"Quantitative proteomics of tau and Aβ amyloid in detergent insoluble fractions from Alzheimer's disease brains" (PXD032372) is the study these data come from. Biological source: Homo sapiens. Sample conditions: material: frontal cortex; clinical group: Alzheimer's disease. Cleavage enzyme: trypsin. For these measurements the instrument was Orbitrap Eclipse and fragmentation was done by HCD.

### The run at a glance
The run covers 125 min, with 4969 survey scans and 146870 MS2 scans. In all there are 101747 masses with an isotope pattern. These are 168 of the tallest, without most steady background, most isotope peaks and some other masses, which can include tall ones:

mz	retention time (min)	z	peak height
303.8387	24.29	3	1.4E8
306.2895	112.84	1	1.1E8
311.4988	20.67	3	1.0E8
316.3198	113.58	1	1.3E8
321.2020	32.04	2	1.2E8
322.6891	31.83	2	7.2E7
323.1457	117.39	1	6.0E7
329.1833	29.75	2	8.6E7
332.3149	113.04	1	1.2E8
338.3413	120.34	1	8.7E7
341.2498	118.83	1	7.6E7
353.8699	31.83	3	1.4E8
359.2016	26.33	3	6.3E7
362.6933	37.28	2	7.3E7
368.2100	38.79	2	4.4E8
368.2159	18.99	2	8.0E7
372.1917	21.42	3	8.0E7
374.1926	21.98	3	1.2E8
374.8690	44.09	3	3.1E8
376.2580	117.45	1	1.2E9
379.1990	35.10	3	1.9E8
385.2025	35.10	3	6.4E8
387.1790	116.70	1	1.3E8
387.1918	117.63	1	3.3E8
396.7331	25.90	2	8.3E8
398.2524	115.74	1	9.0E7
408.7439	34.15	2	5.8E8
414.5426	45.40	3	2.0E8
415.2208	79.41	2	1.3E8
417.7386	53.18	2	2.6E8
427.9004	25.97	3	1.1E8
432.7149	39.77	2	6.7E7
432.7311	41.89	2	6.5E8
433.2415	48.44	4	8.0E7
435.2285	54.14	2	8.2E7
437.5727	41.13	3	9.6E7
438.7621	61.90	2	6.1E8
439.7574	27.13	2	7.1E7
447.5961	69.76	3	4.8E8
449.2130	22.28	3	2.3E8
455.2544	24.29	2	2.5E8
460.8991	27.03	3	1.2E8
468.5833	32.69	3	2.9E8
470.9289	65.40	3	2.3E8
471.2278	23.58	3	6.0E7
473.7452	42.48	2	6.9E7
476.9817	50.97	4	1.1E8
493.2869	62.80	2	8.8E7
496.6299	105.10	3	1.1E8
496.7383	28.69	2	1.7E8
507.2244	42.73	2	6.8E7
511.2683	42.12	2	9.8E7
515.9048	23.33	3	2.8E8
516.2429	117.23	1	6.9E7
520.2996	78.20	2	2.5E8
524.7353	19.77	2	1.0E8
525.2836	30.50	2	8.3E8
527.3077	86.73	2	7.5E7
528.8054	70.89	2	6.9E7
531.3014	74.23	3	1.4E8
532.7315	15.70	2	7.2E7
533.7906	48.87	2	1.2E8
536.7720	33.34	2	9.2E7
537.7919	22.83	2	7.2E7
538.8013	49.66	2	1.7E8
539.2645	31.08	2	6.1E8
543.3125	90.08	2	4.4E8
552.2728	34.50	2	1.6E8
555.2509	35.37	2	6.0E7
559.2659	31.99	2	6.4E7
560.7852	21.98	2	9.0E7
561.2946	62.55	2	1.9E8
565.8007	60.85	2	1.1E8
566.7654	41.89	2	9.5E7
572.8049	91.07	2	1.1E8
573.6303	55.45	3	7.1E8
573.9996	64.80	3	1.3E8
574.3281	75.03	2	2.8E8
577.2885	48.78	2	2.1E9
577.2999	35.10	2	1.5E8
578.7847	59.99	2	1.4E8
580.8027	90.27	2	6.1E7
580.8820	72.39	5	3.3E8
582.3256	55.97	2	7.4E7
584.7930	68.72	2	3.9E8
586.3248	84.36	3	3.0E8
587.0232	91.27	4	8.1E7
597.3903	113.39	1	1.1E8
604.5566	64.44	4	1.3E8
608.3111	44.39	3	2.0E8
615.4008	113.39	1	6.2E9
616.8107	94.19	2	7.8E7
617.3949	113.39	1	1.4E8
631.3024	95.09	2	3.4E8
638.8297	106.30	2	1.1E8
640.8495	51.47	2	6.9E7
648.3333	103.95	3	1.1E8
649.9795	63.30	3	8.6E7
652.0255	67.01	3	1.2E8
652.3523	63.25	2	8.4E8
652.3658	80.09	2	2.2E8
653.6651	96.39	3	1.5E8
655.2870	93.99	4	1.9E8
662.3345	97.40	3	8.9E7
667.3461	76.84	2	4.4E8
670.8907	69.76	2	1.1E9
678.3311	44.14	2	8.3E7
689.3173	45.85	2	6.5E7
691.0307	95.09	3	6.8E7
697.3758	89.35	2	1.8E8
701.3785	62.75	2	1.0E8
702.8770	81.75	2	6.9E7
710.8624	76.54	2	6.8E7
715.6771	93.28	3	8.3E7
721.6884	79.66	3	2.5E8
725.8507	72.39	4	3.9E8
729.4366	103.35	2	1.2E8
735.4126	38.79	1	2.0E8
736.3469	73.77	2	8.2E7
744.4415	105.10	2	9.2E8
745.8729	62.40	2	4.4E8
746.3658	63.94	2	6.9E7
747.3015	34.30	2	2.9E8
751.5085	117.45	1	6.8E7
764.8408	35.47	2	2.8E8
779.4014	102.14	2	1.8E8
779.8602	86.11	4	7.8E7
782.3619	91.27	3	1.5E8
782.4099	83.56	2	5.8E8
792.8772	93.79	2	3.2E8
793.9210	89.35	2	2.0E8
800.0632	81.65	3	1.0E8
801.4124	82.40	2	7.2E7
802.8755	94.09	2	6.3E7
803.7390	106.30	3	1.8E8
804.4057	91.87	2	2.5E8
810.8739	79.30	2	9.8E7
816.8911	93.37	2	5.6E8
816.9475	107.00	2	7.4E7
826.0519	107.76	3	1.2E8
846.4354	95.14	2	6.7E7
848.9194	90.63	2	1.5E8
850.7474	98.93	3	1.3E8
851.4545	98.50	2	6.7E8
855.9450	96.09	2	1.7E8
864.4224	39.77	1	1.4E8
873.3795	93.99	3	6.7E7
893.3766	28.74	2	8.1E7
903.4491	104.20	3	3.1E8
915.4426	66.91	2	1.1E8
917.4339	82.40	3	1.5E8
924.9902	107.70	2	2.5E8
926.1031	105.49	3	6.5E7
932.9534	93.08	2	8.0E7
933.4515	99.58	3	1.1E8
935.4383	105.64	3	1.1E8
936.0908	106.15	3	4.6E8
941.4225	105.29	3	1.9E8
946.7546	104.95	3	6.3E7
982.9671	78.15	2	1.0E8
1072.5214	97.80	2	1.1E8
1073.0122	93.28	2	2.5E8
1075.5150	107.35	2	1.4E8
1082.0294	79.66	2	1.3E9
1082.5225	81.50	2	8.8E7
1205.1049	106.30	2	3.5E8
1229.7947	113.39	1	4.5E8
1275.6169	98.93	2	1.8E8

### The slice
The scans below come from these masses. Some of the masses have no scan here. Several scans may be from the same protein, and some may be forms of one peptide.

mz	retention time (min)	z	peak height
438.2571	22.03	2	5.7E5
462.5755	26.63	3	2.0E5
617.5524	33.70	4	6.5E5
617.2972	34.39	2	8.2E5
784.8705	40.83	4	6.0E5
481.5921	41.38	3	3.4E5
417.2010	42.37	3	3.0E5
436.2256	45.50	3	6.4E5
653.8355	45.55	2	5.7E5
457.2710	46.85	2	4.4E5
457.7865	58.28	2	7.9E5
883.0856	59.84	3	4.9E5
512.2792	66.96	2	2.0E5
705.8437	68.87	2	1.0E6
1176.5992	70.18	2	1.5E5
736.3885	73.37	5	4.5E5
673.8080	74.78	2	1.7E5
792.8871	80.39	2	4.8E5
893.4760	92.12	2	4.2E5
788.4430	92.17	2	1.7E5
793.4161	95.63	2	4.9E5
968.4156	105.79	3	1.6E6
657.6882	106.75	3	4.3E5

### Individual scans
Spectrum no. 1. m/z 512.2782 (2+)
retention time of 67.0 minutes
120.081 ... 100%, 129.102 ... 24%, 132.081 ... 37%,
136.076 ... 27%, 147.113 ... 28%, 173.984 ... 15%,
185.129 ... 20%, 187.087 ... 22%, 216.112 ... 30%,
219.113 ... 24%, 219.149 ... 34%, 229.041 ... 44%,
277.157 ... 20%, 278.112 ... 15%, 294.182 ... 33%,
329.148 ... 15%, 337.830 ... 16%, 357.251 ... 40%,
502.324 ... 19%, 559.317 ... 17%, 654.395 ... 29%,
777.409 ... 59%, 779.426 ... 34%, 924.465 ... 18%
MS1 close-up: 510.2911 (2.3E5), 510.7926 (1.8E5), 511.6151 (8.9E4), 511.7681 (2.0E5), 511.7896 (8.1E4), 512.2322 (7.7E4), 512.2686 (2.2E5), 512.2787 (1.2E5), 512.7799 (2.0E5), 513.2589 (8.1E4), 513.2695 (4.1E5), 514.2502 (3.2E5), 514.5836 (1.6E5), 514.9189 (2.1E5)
Identified fragments: y1 +K 147.11 | y3 +PI 357.25 | y5 +SD 559.32 | y7 +FA 777.41 | y8 +F 924.47 | y1-H2O 129.10 | a2 219.15 | internal FA 219.11 | imm. F 120.08
Leading candidate: VFFASDPIK (99%)

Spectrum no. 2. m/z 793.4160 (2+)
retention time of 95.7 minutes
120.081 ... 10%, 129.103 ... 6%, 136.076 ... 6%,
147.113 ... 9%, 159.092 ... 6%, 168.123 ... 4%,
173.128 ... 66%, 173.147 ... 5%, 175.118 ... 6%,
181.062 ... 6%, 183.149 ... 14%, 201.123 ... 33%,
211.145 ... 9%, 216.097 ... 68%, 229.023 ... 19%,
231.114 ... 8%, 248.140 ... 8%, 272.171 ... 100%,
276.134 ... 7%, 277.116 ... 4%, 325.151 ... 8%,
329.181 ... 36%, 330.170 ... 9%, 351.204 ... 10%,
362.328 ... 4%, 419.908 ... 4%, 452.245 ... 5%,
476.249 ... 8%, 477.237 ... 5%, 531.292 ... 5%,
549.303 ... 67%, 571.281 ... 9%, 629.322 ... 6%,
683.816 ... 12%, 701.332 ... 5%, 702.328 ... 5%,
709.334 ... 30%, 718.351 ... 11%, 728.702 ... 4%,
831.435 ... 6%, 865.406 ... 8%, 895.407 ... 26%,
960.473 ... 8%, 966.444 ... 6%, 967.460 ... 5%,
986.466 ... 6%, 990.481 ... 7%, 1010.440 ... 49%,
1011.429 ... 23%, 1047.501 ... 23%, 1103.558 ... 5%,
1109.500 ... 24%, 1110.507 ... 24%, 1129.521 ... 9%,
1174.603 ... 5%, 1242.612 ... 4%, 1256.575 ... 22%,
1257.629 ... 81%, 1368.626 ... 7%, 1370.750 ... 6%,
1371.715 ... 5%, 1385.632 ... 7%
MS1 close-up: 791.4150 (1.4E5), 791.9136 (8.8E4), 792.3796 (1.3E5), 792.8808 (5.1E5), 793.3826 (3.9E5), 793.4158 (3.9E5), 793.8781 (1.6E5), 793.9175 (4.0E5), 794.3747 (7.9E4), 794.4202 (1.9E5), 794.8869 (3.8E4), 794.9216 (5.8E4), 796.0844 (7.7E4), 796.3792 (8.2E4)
Identified fragments: y1 +R 175.12 | y2 +P 272.17 | y5 +SPD 571.28 | y6 +F 718.35 | y7 +L 831.44 | y8 +E 960.47 | y9 +S 1047.50 | y11 +PI 1257.63 | y11++ 629.32 | b2 +SQ 216.10 | b3 +L 329.18 | y6-NH3 701.33 | imm. F 120.08
Leading candidate: SQLPISELFSPDPR (99%)
Likely also present: SIQFVDWC[+57.0215]PTGFK (2+, m/z 792.88): y1 147.11 | b2 201.12 | y3 351.20 | b4 476.25 | y5 549.30 | y6 709.33 | y7 895.41 | y8 1010.44 | y9 1109.50 | y10 1256.58

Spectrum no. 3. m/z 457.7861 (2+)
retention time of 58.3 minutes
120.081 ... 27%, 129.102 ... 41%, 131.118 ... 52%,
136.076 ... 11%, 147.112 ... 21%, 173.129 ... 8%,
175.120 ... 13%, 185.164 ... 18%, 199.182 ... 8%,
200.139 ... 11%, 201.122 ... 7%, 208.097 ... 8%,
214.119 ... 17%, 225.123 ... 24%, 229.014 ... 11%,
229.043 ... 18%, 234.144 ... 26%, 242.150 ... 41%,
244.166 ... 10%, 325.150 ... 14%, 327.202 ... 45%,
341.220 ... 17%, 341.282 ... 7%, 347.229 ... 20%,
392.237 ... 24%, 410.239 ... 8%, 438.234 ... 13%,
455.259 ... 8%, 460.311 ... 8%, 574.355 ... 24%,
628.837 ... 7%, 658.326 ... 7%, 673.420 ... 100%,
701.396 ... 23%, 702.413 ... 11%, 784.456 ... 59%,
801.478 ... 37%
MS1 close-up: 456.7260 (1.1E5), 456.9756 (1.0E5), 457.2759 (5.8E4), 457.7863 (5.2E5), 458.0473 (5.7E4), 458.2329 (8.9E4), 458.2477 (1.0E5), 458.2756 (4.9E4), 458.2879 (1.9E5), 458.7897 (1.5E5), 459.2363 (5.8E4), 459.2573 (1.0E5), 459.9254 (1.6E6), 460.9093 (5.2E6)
Identified fragments: y1 +K 147.11 | y2 +S 234.14 | y3 +L 347.23 | y4 +L 460.31 | y5 +N 574.36 | y6 +V 673.42 | y7 +Q 801.48 | b2 +LQ 242.15 | b3 +V 341.22 | b4 +N 455.26 | y1-H2O 129.10 | y7-NH3 784.46 | y7-H2O++ 392.24 | b2-NH3 225.12 | b4-NH3 438.23 | internal LS-CO 173.13 | internal LS 201.12 | internal VN 214.12 | internal VNL 327.20
Leading candidate: LQVNLLSK (99%)

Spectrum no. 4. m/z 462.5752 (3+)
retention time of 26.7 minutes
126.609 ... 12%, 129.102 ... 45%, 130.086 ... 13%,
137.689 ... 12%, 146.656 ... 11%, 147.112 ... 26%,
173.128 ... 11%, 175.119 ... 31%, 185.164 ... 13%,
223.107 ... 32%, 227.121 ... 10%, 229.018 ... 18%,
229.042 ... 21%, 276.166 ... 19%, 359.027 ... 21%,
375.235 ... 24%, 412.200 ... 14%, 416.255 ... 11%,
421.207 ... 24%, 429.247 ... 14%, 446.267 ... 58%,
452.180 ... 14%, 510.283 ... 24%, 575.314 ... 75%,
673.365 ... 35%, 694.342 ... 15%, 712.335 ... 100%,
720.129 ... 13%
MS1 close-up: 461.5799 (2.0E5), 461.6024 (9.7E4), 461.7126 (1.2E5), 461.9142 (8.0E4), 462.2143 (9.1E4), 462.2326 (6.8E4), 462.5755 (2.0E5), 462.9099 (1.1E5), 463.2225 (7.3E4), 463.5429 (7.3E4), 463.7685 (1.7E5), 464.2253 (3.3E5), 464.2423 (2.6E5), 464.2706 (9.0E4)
Identified fragments: y1 +R 175.12 | y2 +T 276.17 | y3 +V 375.24 | y4 +A 446.27 | y5 +E 575.31 | b6 510.28 | b8 +SD 712.34 | y4-NH3 429.25
Leading candidate: RPAGGASDVEAVTR (99%)

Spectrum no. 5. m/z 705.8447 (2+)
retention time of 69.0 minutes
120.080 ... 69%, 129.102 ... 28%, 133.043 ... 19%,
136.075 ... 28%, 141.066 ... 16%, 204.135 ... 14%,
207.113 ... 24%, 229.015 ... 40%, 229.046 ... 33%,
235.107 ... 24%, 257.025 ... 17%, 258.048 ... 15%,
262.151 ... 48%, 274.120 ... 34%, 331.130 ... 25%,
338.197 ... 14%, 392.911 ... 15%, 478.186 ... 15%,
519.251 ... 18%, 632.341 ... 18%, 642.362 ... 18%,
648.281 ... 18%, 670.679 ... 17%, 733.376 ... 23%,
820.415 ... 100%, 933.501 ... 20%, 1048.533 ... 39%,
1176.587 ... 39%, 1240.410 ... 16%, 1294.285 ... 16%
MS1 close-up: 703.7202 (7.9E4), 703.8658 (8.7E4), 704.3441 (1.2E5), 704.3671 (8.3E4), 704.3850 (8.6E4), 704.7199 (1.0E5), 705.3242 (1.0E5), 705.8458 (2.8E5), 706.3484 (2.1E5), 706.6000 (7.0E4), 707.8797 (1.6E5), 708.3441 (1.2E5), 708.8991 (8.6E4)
Identified fragments: y2 +SR 262.15 | y5 +AAD 519.25 | y6 +L 632.34 | y7 +T 733.38 | y8 +S 820.42 | y9 +I 933.50 | y10 +D 1048.53 | y12 +GA 1176.59 | b2 +FS 235.11 | b5 +GAD 478.19 | b3-H2O 274.12 | a2 207.11 | imm. F 120.08
Leading candidate: FSGADISTLAADSR (99%)

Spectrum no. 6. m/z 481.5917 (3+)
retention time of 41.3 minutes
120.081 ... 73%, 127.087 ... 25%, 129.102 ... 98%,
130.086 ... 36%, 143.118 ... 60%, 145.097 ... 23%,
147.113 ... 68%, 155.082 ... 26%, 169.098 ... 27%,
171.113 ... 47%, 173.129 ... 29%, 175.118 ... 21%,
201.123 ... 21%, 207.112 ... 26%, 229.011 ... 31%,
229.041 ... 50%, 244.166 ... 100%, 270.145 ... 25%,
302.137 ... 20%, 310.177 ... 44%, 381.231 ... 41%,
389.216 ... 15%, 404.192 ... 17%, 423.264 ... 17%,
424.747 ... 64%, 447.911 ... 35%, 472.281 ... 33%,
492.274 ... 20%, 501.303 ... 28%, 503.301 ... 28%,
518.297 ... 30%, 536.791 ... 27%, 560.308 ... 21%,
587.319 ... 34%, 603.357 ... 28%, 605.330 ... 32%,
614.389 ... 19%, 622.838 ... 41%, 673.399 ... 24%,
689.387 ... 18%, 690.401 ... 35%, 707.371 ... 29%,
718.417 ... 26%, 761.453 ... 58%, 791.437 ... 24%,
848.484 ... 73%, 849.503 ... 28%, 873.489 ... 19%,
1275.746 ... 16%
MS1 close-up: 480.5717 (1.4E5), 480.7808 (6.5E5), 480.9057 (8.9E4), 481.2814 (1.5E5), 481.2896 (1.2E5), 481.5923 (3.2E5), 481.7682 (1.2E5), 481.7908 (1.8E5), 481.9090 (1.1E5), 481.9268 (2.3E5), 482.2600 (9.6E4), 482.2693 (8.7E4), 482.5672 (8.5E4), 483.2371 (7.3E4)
Identified fragments: y1 +K 147.11 | y2 +Y 310.18 | y3 +I 423.26 | y5 +HI 673.40 | y9++ 536.79 | y10++ +T 587.32 | y11++ +A 622.84 | y12+++ +P 447.91 | b3 +TPA 270.15 | y1-H2O 129.10 | y1-NH3 130.09 | y8-H2O++ 492.27 | a2 171.11 | internal TAE 302.14
Leading candidate: TPATAEAQHIIYK (99%)
Likely also present: LSFLKEPK (2+, m/z 481.29): b2 201.12 | y2 244.17 | y4 501.30 | y5 614.39 | b6 718.42 | y6 761.45 | y7 848.48

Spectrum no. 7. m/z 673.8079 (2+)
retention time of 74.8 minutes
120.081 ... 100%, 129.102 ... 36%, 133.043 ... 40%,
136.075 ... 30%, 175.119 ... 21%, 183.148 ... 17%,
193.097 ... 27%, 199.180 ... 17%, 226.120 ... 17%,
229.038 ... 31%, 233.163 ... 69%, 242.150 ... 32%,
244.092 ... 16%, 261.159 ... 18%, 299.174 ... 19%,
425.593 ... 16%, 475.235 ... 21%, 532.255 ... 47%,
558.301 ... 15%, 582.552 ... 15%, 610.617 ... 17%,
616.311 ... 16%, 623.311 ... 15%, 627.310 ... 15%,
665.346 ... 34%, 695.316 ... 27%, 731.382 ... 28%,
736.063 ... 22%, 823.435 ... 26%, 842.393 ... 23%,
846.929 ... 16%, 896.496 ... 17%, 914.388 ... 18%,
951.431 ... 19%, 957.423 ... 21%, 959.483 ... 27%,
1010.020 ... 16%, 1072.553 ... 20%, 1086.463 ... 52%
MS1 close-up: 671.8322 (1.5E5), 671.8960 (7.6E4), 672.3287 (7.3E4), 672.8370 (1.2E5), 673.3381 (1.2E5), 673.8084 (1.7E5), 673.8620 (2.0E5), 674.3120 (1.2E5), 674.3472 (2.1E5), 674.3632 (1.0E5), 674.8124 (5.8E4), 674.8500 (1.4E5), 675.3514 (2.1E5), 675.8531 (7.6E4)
Identified fragments: y4 475.24 | y5 +G 532.26 | y6 +Y 695.32 | y7 +F 842.39 | y8 +D 957.42 | y9 +E 1086.46 | b2 +FL 261.16 | y1-H2O 129.10 | b8-H2O 951.43 | a2 233.16 | imm. F 120.08 | imm. C(cam) 133.04 | imm. Y 136.08
Leading candidate: FLEDFYGPC[+57.0215]AK (99%)

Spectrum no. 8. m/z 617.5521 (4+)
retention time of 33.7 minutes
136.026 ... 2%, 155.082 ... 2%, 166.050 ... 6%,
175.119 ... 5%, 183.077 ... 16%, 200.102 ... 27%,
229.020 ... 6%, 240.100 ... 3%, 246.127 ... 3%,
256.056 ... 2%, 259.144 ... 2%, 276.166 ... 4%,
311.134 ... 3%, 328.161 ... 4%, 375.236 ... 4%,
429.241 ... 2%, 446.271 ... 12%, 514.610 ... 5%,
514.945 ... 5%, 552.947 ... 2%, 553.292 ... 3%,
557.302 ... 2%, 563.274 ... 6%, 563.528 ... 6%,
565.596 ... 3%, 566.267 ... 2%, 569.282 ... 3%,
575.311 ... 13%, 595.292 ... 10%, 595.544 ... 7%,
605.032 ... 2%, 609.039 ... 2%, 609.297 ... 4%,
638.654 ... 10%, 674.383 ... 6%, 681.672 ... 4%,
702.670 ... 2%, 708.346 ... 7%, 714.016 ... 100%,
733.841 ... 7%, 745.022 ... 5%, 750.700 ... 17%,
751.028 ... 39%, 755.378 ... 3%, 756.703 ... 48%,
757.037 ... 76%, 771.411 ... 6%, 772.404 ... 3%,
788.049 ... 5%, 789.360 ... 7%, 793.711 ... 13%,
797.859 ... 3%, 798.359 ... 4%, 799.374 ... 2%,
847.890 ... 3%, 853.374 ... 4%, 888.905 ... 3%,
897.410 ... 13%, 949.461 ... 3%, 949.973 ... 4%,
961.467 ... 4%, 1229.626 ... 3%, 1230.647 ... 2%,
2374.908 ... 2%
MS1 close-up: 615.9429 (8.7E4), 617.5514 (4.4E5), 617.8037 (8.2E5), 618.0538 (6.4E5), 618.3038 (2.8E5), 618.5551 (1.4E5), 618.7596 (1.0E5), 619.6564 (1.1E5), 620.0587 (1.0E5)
Relative to scan 4, the neutral mass is about 1081.48 Da heavier. The peaks in common include scan 4's y1, y2, y3, y4 and y5.
Identified fragments: y1 +R 175.12 | y2 +T 276.17 | y3 +V 375.24 | y4 +A 446.27 | y5 +E 575.31 | y6 +V 674.38 | y15++ 771.41 | y15+++ 514.61 | y16+++ +D 552.95 | y19+++ +AGE 638.65 | y20+++ +E 681.67 | y21+++ +P 714.02 | y22+++ +Q 756.70 | b2 +AQ 200.10 | b3 +Q 328.16 | b18++ 897.41 | y4-NH3 429.24 | y5-H2O 557.30 | b2-NH3 183.08 | b3-NH3 311.13 | b18-NH3++ 888.91 | y15+++ isotope 514.95 | y22+++ isotope 757.04
Leading candidate: AQQPEAGEDRRPAGGASDVEAVTR (99%)

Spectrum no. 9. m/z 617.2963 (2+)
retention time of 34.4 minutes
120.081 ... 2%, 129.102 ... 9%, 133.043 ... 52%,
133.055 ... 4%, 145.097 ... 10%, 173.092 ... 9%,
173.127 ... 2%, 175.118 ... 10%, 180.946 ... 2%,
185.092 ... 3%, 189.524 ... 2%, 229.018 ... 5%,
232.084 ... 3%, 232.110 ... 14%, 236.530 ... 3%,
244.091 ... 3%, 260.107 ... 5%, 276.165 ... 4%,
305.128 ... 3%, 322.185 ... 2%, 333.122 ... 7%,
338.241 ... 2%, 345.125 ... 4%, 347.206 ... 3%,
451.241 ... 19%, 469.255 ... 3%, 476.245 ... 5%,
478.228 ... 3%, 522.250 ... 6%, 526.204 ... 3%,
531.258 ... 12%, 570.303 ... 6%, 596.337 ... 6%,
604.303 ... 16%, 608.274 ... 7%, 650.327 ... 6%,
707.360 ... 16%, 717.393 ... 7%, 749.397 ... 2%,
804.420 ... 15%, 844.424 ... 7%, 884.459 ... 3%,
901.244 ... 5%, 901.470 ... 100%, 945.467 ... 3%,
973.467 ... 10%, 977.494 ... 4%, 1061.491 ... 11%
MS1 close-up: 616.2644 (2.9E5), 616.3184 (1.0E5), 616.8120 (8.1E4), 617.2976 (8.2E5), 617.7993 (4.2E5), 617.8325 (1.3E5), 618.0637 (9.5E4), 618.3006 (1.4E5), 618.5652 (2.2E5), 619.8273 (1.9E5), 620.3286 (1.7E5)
Identified fragments: y1 +R 175.12 | y2 +T 276.17 | y3 +A 347.21 | y4 +E 476.25 | y5 +Q 604.30 | y6 +L 717.39 | y7 +S 804.42 | y8 +P 901.47 | y8++ 451.24 | y9 +C[+57.0215] 1061.49 | y9++ 531.26 | b2 +TA 173.09 | b3 +C[+57.0215] 333.12 | y9-H2O++ 522.25 | a2 145.10 | a3 305.13 | internal PS 185.09 | internal C[+57.0215]PS 345.13 | imm. C(cam) 133.04
Leading candidate: TAC[+57.0215]PSLQEATR (99%)

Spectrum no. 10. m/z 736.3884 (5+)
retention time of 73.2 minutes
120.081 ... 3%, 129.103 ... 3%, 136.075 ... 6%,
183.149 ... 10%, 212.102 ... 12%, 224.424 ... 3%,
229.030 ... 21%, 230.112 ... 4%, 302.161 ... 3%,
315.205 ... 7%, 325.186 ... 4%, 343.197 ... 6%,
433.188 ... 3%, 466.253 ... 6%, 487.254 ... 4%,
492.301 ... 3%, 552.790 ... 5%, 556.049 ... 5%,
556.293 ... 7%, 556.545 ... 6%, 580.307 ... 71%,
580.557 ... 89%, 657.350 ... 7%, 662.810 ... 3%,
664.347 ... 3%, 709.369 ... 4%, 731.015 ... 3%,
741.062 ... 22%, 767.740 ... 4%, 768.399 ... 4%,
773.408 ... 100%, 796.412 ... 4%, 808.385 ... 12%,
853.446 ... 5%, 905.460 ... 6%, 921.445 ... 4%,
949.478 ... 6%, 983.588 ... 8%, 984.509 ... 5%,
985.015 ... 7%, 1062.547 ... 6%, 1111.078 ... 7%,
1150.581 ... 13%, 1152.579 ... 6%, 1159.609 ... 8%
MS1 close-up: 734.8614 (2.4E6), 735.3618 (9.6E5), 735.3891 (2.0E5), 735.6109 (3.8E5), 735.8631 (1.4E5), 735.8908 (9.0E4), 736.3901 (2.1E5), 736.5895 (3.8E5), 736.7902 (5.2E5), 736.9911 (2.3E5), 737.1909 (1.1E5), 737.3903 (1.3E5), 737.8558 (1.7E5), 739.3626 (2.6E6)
Identified fragments: y4 466.25 | y5++ +H 302.16 | y9++ 487.25 | y18++ 905.46 | y20++ +AS 984.51 | y22++ +GV 1062.55 | y23++ +P 1111.08 | y23+++ 741.06 | y24++ +P 1159.61 | y24+++ 773.41 | b3 +ASA 230.11 | b4 +L 343.20 | b8 796.41 | b9 +G 853.45 | b12 +PAE 1150.58 | b3-H2O 212.10 | b4-H2O 325.19 | a4 315.21 | y20++ isotope 985.02
Leading candidate: ASALPVEQGPAEPIPPGVASGGLRPDALGPTTAHHGPR (90%)

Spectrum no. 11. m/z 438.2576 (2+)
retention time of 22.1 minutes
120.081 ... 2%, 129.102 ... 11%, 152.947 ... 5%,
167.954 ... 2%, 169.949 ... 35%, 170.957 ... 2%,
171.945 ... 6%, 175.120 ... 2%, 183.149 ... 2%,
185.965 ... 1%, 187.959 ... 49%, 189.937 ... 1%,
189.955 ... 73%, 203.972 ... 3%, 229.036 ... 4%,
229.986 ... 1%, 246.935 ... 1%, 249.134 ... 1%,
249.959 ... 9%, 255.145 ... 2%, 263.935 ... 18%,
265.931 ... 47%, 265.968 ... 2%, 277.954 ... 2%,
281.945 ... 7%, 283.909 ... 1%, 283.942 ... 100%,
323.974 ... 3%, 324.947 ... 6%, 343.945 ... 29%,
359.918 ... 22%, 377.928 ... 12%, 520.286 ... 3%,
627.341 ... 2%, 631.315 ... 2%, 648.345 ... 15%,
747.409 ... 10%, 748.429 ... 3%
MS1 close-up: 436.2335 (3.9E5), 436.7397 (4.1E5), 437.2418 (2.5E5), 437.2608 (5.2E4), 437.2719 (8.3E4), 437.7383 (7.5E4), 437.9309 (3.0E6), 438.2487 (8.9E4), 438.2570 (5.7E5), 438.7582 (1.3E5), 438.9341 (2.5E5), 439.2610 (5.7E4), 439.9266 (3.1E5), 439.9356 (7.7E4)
Identified fragments: y1 +R 175.12 | y4 +TFP 520.29 | y5 +Q 648.35 | y6 +V 747.41 | y2-NH3 255.15 | y5-NH3 631.32 | imm. F 120.08
Leading candidate: KVQTFPR (90%)

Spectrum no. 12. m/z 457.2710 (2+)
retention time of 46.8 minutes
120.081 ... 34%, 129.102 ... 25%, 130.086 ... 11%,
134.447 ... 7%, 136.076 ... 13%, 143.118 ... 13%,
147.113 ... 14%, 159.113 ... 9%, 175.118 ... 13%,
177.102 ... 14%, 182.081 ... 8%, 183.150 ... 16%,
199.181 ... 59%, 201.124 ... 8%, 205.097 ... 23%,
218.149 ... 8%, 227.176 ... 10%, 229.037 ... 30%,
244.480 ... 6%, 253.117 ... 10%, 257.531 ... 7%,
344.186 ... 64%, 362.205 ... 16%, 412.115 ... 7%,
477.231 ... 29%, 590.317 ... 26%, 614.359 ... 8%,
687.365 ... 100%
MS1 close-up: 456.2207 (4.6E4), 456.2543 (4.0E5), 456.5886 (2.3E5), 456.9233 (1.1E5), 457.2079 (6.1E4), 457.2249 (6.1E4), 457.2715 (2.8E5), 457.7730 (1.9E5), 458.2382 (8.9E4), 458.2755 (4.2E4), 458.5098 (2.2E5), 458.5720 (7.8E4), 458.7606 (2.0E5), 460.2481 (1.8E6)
Identified fragments: y1 +K 147.11 | y2 +A 218.15 | y4 +GS 362.21 | y5 +D 477.23 | y6 +L 590.32 | y7 +P 687.37 | y7++ 344.19 | b2 +IL 227.18 | y1-H2O 129.10 | y1-NH3 130.09 | y2-NH3 201.12 | a2 199.18
Leading candidate: ILPLDGSAK (99%)

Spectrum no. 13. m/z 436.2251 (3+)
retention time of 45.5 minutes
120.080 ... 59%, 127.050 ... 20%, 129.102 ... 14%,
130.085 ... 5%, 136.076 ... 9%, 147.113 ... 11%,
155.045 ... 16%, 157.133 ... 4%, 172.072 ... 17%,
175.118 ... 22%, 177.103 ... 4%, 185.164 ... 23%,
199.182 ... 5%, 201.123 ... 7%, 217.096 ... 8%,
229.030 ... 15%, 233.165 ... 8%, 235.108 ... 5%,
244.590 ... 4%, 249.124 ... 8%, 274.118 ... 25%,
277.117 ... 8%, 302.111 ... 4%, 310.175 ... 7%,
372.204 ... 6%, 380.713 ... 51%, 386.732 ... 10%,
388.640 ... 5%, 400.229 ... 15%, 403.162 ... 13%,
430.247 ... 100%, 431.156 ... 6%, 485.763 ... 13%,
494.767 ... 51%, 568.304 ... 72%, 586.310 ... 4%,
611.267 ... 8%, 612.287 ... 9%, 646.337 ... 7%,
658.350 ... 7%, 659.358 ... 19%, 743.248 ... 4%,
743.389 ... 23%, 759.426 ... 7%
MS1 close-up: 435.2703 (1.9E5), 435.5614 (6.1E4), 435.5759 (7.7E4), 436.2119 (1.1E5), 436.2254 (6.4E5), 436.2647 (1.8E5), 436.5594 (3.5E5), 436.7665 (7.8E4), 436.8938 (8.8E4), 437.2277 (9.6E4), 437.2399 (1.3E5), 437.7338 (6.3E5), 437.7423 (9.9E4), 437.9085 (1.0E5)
Identified fragments: y1 +R 175.12 | y3 +PQ 400.23 | y6++ +GFR 380.71 | y7++ +V 430.25 | y8++ +E 494.77 | y9++ +F 568.30 | b2 +GN 172.07 | y6-NH3 743.39 | y6-NH3++ 372.20 | y8-H2O++ 485.76 | b2-NH3 155.05 | b3-NH3 302.11 | b4-NH3 431.16 | internal FE-CO 249.12 | internal FE 277.12 | imm. F 120.08
Leading candidate: GNFEVGFRPQR (99%)

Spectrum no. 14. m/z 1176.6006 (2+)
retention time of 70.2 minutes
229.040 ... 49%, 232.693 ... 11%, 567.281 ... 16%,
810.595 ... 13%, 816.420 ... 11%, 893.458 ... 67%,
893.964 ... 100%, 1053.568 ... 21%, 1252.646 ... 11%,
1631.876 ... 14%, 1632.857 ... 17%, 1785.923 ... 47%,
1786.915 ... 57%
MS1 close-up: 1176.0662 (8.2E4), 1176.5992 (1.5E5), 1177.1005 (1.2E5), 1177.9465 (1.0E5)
Identified fragments: y10 1053.57 | y13 +GAA 1252.65 | y17 1631.88 | y17++ 816.42 | y19 +PG 1785.92 | y19++ 893.46 | b6 567.28 | y19++ isotope 893.96 | y19 isotope 1786.92
Leading candidate: TPDGPVPGPGPQGAAPEPLGASVQR (60%)

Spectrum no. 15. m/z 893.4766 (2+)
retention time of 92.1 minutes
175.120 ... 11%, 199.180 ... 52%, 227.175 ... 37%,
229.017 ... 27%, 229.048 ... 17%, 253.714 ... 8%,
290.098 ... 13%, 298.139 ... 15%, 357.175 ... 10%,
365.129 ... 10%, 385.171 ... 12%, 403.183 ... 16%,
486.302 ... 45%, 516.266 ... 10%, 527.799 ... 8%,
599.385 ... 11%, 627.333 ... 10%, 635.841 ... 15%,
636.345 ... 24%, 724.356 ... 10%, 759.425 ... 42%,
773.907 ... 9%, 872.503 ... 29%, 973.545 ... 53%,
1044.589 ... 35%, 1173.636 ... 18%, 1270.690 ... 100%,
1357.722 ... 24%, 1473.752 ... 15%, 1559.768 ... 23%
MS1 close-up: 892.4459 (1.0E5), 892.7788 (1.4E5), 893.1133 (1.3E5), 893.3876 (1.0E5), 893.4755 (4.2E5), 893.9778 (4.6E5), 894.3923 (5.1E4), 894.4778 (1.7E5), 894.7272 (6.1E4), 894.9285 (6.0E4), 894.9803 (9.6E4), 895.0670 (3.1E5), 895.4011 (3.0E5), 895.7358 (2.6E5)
Identified fragments: y1 +R 175.12 | y4 +PLT 486.30 | y5 +L 599.39 | y6 +C[+57.0215] 759.43 | y7 +L 872.50 | y8 +T 973.55 | y9 +A 1044.59 | y10 +E 1173.64 | y11 +P 1270.69 | y11++ 635.84 | y12 +S 1357.72 | y14 +SD 1559.77 | b2 +LL 227.18 | b5 +SDS 516.27 | y11-NH3++ 627.33 | b7-H2O 724.36 | a2 199.18 | internal SDS 290.10 | internal PEA 298.14 | internal SPEA 385.17 | internal LSDS 403.18
Leading candidate: LLSDSPEATLC[+57.0215]LPLTR (99%)

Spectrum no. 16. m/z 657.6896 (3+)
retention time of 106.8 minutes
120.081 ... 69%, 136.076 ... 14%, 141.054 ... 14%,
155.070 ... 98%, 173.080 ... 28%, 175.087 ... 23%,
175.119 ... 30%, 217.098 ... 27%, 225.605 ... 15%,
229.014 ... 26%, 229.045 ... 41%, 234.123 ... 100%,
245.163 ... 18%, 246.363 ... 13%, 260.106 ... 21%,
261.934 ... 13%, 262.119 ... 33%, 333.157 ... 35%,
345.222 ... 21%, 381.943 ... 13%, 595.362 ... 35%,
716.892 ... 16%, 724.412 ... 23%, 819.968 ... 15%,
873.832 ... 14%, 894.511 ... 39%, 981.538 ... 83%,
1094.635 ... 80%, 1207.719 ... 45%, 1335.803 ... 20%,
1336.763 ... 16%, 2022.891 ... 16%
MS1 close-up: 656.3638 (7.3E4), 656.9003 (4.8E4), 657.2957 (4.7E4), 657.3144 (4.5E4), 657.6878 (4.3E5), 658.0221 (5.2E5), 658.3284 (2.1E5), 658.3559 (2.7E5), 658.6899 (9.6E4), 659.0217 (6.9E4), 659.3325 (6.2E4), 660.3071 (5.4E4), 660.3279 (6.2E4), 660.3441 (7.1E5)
Identified fragments: y1 +R 175.12 | y3 +AV 345.22 | y5 +HL 595.36 | y6 +E 724.41 | y8 +GL 894.51 | y9 +S 981.54 | y10 +L 1094.64 | y11 +I 1207.72 | y15++ 819.97 | b2 +NF 262.12 | b3 +A 333.16 | a2 234.12 | internal MQ 260.11 | imm. F 120.08
Leading candidate: NFATAMQILSGLEHLAVR (99%)

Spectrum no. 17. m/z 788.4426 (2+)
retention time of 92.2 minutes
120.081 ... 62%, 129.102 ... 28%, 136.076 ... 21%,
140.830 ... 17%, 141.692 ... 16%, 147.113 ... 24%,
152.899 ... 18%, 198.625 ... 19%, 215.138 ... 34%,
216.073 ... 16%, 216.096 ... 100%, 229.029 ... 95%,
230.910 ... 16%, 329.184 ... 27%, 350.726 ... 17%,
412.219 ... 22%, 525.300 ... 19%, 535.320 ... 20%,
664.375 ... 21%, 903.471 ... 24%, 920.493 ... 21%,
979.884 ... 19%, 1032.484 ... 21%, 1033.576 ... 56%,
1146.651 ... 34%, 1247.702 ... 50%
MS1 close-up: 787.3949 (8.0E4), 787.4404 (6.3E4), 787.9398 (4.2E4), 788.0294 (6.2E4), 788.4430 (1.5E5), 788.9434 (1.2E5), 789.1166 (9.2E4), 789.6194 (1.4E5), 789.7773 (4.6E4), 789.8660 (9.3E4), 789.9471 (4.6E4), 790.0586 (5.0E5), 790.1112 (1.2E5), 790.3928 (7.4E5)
Identified fragments: y1 +K 147.11 | y4 +LFQ 535.32 | y5 +E 664.38 | y7 +QQ 920.49 | y8 +L 1033.58 | y9 +L 1146.65 | y10 +T 1247.70 | b2 +SQ 216.10 | b3 +L 329.18 | y1-H2O 129.10 | y7-NH3 903.47 | b4-H2O 412.22 | b5-H2O 525.30 | internal LT 215.14 | imm. F 120.08
Leading candidate: SQLTLLQQELFQK (99%)

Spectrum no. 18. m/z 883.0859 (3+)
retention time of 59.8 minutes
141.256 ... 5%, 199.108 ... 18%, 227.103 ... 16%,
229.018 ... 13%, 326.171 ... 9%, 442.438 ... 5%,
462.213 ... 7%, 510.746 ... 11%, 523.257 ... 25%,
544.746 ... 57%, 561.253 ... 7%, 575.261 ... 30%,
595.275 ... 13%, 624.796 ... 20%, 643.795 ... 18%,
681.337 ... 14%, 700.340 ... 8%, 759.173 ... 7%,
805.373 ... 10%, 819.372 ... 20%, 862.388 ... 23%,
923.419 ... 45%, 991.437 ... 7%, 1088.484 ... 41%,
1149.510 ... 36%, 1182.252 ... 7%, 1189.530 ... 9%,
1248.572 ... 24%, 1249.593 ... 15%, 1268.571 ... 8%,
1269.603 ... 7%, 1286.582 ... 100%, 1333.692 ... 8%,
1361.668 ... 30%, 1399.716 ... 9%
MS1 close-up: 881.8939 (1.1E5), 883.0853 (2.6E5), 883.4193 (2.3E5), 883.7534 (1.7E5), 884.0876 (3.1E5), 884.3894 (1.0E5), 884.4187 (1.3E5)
Identified fragments: y7 805.37 | y8 +G 862.39 | y9 +E 991.44 | y10 +P 1088.48 | y10++ 544.75 | y11 +T 1189.53 | y11++ 595.28 | y12 +P 1286.58 | y12++ 643.80 | y13++ +L 700.34 | b5 523.26 | b9 923.42 | b9++ 462.21 | b11 +PE 1149.51 | b11++ 575.26 | b12 +V 1248.57 | b12++ 624.80 | b13 +L 1361.67 | b13++ 681.34 | y12-H2O 1268.57 | internal PT 199.11 | internal PE 227.10 | internal PEV 326.17
Leading candidate: RPPGDPSTDPEVLPTPEGPESETSR (90%)

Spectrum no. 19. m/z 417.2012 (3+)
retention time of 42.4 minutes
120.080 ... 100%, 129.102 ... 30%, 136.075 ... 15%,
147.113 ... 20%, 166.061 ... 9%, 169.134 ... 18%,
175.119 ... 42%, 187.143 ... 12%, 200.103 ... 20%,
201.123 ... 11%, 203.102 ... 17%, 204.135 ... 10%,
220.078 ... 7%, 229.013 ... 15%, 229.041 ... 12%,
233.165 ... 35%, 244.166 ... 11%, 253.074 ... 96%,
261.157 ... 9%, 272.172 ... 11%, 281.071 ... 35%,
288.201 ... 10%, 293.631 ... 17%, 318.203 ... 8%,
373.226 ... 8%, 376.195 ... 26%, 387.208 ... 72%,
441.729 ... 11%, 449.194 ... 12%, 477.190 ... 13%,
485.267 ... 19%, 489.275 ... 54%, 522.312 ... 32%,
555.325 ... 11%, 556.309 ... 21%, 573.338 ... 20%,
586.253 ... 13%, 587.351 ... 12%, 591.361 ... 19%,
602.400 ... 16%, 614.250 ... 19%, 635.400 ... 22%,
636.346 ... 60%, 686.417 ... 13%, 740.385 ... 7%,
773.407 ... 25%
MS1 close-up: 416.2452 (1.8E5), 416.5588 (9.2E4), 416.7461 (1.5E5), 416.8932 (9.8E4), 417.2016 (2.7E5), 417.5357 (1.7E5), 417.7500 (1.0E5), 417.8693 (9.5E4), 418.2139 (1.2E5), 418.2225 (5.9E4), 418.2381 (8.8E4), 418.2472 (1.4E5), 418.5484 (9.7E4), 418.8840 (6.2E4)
Identified fragments: y1 +R 175.12 | y3 +NS 376.20 | y4 +L 489.28 | y5 +F 636.35 | y6 +H 773.41 | y6++ 387.21 | y8++ +PV 485.27 | b2 +C[+39.9949]H 281.07 | b4 +PV 477.19 | b5 +H 614.25 | a2 253.07 | a4 449.19 | a5 586.25 | imm. F 120.08
Leading candidate: C[+39.9949]HPVHFLNSR (75%)

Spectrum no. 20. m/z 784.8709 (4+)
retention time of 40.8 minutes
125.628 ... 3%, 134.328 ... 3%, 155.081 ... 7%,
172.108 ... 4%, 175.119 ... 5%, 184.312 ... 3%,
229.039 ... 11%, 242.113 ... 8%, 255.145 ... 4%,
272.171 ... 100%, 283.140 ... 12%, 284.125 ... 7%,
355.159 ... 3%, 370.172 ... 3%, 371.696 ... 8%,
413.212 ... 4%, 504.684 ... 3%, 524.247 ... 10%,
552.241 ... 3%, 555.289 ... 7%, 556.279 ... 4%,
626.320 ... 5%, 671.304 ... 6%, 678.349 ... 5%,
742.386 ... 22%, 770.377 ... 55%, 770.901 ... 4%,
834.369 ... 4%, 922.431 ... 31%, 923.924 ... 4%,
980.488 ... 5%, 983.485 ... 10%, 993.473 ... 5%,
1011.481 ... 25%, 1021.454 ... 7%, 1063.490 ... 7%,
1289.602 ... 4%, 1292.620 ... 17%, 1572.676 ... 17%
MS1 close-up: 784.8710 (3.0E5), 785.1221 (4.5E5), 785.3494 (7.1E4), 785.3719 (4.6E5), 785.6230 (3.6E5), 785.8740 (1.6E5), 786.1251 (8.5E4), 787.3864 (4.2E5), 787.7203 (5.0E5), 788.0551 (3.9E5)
Identified fragments: y1 +R 175.12 | y2 +P 272.17 | y5 +PAD 555.29 | y6 +A 626.32 | y10 980.49 | y13 +PSQ 1292.62 | y18++ 922.43 | y21++ +PGQ 1063.49 | b7 671.30 | b8 +V 770.38 | b11 +PGS 1011.48 | y2-NH3 255.15 | y3-NH3 370.17 | b11-H2O 993.47 | a8 742.39 | a11 983.49 | internal GP 155.08 | internal PGS 242.11 | internal PGQ 283.14 | internal PAD 284.13 | internal QPE 355.16 | internal PGSPGQ 524.25 | internal PETSH 552.24
Leading candidate: STDRGPGVPGSPGQPETSHPSQGPAEAPADPR (90%)

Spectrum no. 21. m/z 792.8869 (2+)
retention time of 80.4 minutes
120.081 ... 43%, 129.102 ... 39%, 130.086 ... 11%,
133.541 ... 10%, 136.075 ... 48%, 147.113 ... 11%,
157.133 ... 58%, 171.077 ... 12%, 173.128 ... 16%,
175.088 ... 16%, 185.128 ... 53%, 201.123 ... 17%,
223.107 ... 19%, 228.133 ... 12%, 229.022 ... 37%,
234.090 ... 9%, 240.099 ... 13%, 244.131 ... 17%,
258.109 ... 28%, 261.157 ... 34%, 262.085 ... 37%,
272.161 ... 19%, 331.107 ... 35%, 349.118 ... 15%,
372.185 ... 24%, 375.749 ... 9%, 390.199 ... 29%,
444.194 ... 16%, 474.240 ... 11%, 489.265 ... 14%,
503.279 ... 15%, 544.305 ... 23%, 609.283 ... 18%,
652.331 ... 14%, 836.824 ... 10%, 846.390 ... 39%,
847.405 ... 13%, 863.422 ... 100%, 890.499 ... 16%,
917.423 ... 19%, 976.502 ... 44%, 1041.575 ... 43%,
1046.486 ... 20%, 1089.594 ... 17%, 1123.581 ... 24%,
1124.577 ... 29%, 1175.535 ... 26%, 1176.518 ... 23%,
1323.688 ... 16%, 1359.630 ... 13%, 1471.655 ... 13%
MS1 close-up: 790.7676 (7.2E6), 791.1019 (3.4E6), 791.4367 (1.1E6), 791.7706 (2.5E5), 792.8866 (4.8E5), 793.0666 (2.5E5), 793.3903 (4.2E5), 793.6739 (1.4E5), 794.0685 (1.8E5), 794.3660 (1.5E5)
Identified fragments: y1 +K 147.11 | y3 +QD 390.20 | y4 +V 489.27 | y5 +Y 652.33 | y7 +PN 863.42 | y8 +L 976.50 | y9 +F 1123.58 | y11 +SL 1323.69 | b2 +TC[+57.0215] 262.09 | b3 +S 349.12 | y1-H2O 129.10 | y1-NH3 130.09 | y2-H2O 244.13 | y3-H2O 372.19 | y7-NH3 846.39 | b3-H2O 331.11 | b4-H2O 444.19 | a2 234.09 | internal SL-CO 173.13 | internal SL 201.12 | internal VQ 228.13 | imm. F 120.08 | imm. Y 136.08 | y9 isotope 1124.58
Leading candidate: TC[+57.0215]SLFLPNYVQDK (99%)
Likely also present: LASYLDKVQALEEANNDLENK (3+, m/z 793.07): b2 185.13 | y2 261.16 | b3 272.16 | y4 503.28 | b8 890.50 | b10 1089.59 | y12 1359.63

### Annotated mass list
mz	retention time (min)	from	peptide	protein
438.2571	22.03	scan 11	KVQTFPR	KNDC1
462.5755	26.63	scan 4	RPAGGASDVEAVTR	KNDC1
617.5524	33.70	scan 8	AQQPEAGEDRRPAGGASDVEAVTR	KNDC1
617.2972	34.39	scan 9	TAC[+57.0215]PSLQEATR	KNDC1
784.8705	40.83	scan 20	STDRGPGVPGSPGQPETSHPSQGPAEAPADPR	KNDC1
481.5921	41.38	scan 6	TPATAEAQHIIYK	ETNPPL
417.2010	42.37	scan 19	C[+39.9949]HPVHFLNSR (uncertain)	KNDC1, if the peptide is right
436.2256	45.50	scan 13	GNFEVGFRPQR	KNDC1
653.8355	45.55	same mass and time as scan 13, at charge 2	GNFEVGFRPQR	KNDC1
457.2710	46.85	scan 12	ILPLDGSAK	KNDC1
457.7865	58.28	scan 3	LQVNLLSK	KNDC1
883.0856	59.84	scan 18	RPPGDPSTDPEVLPTPEGPESETSR	KNDC1
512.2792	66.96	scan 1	VFFASDPIK	ETNPPL
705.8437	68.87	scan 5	FSGADISTLAADSR	KNDC1
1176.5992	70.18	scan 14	TPDGPVPGPGPQGAAPEPLGASVQR (uncertain)	KNDC1, if the peptide is right
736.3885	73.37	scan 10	ASALPVEQGPAEPIPPGVASGGLRPDALGPTTAHHGPR	KNDC1
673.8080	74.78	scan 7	FLEDFYGPC[+57.0215]AK	KNDC1
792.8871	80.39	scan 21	TC[+57.0215]SLFLPNYVQDK	KNDC1
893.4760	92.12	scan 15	LLSDSPEATLC[+57.0215]LPLTR	KNDC1
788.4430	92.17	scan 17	SQLTLLQQELFQK	KNDC1
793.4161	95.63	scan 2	SQLPISELFSPDPR	KNDC1
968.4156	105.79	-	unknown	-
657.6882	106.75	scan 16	NFATAMQILSGLEHLAVR	KNDC1

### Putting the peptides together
- Scans 1 and 6: 2 peptides of Ethanolamine-phosphate phospho-lyase (ETNPPL, Q8TBG4). These scans cover residues 24-32 and 379-391 of its 499 residues.
- Scans 2, 3, 4, 5, 7, 8, 9, 10, 11, 12, 13, 15, 16, 17, 18, 20 and 21: 17 peptides of Kinase non-catalytic C-lobe domain-containing protein 1 (KNDC1, Q76NI1). These scans cover residues 228-252, 304-326, 329-342, 382-413, 789-826, 888-898, 1028-1038, 1045-1068, 1353-1361, 1445-1455, 1474-1486, 1520-1532, 1560-1567, 1580-1597 and 1709-1722 of its 1749 residues. Scans 14 and 19 may belong here too.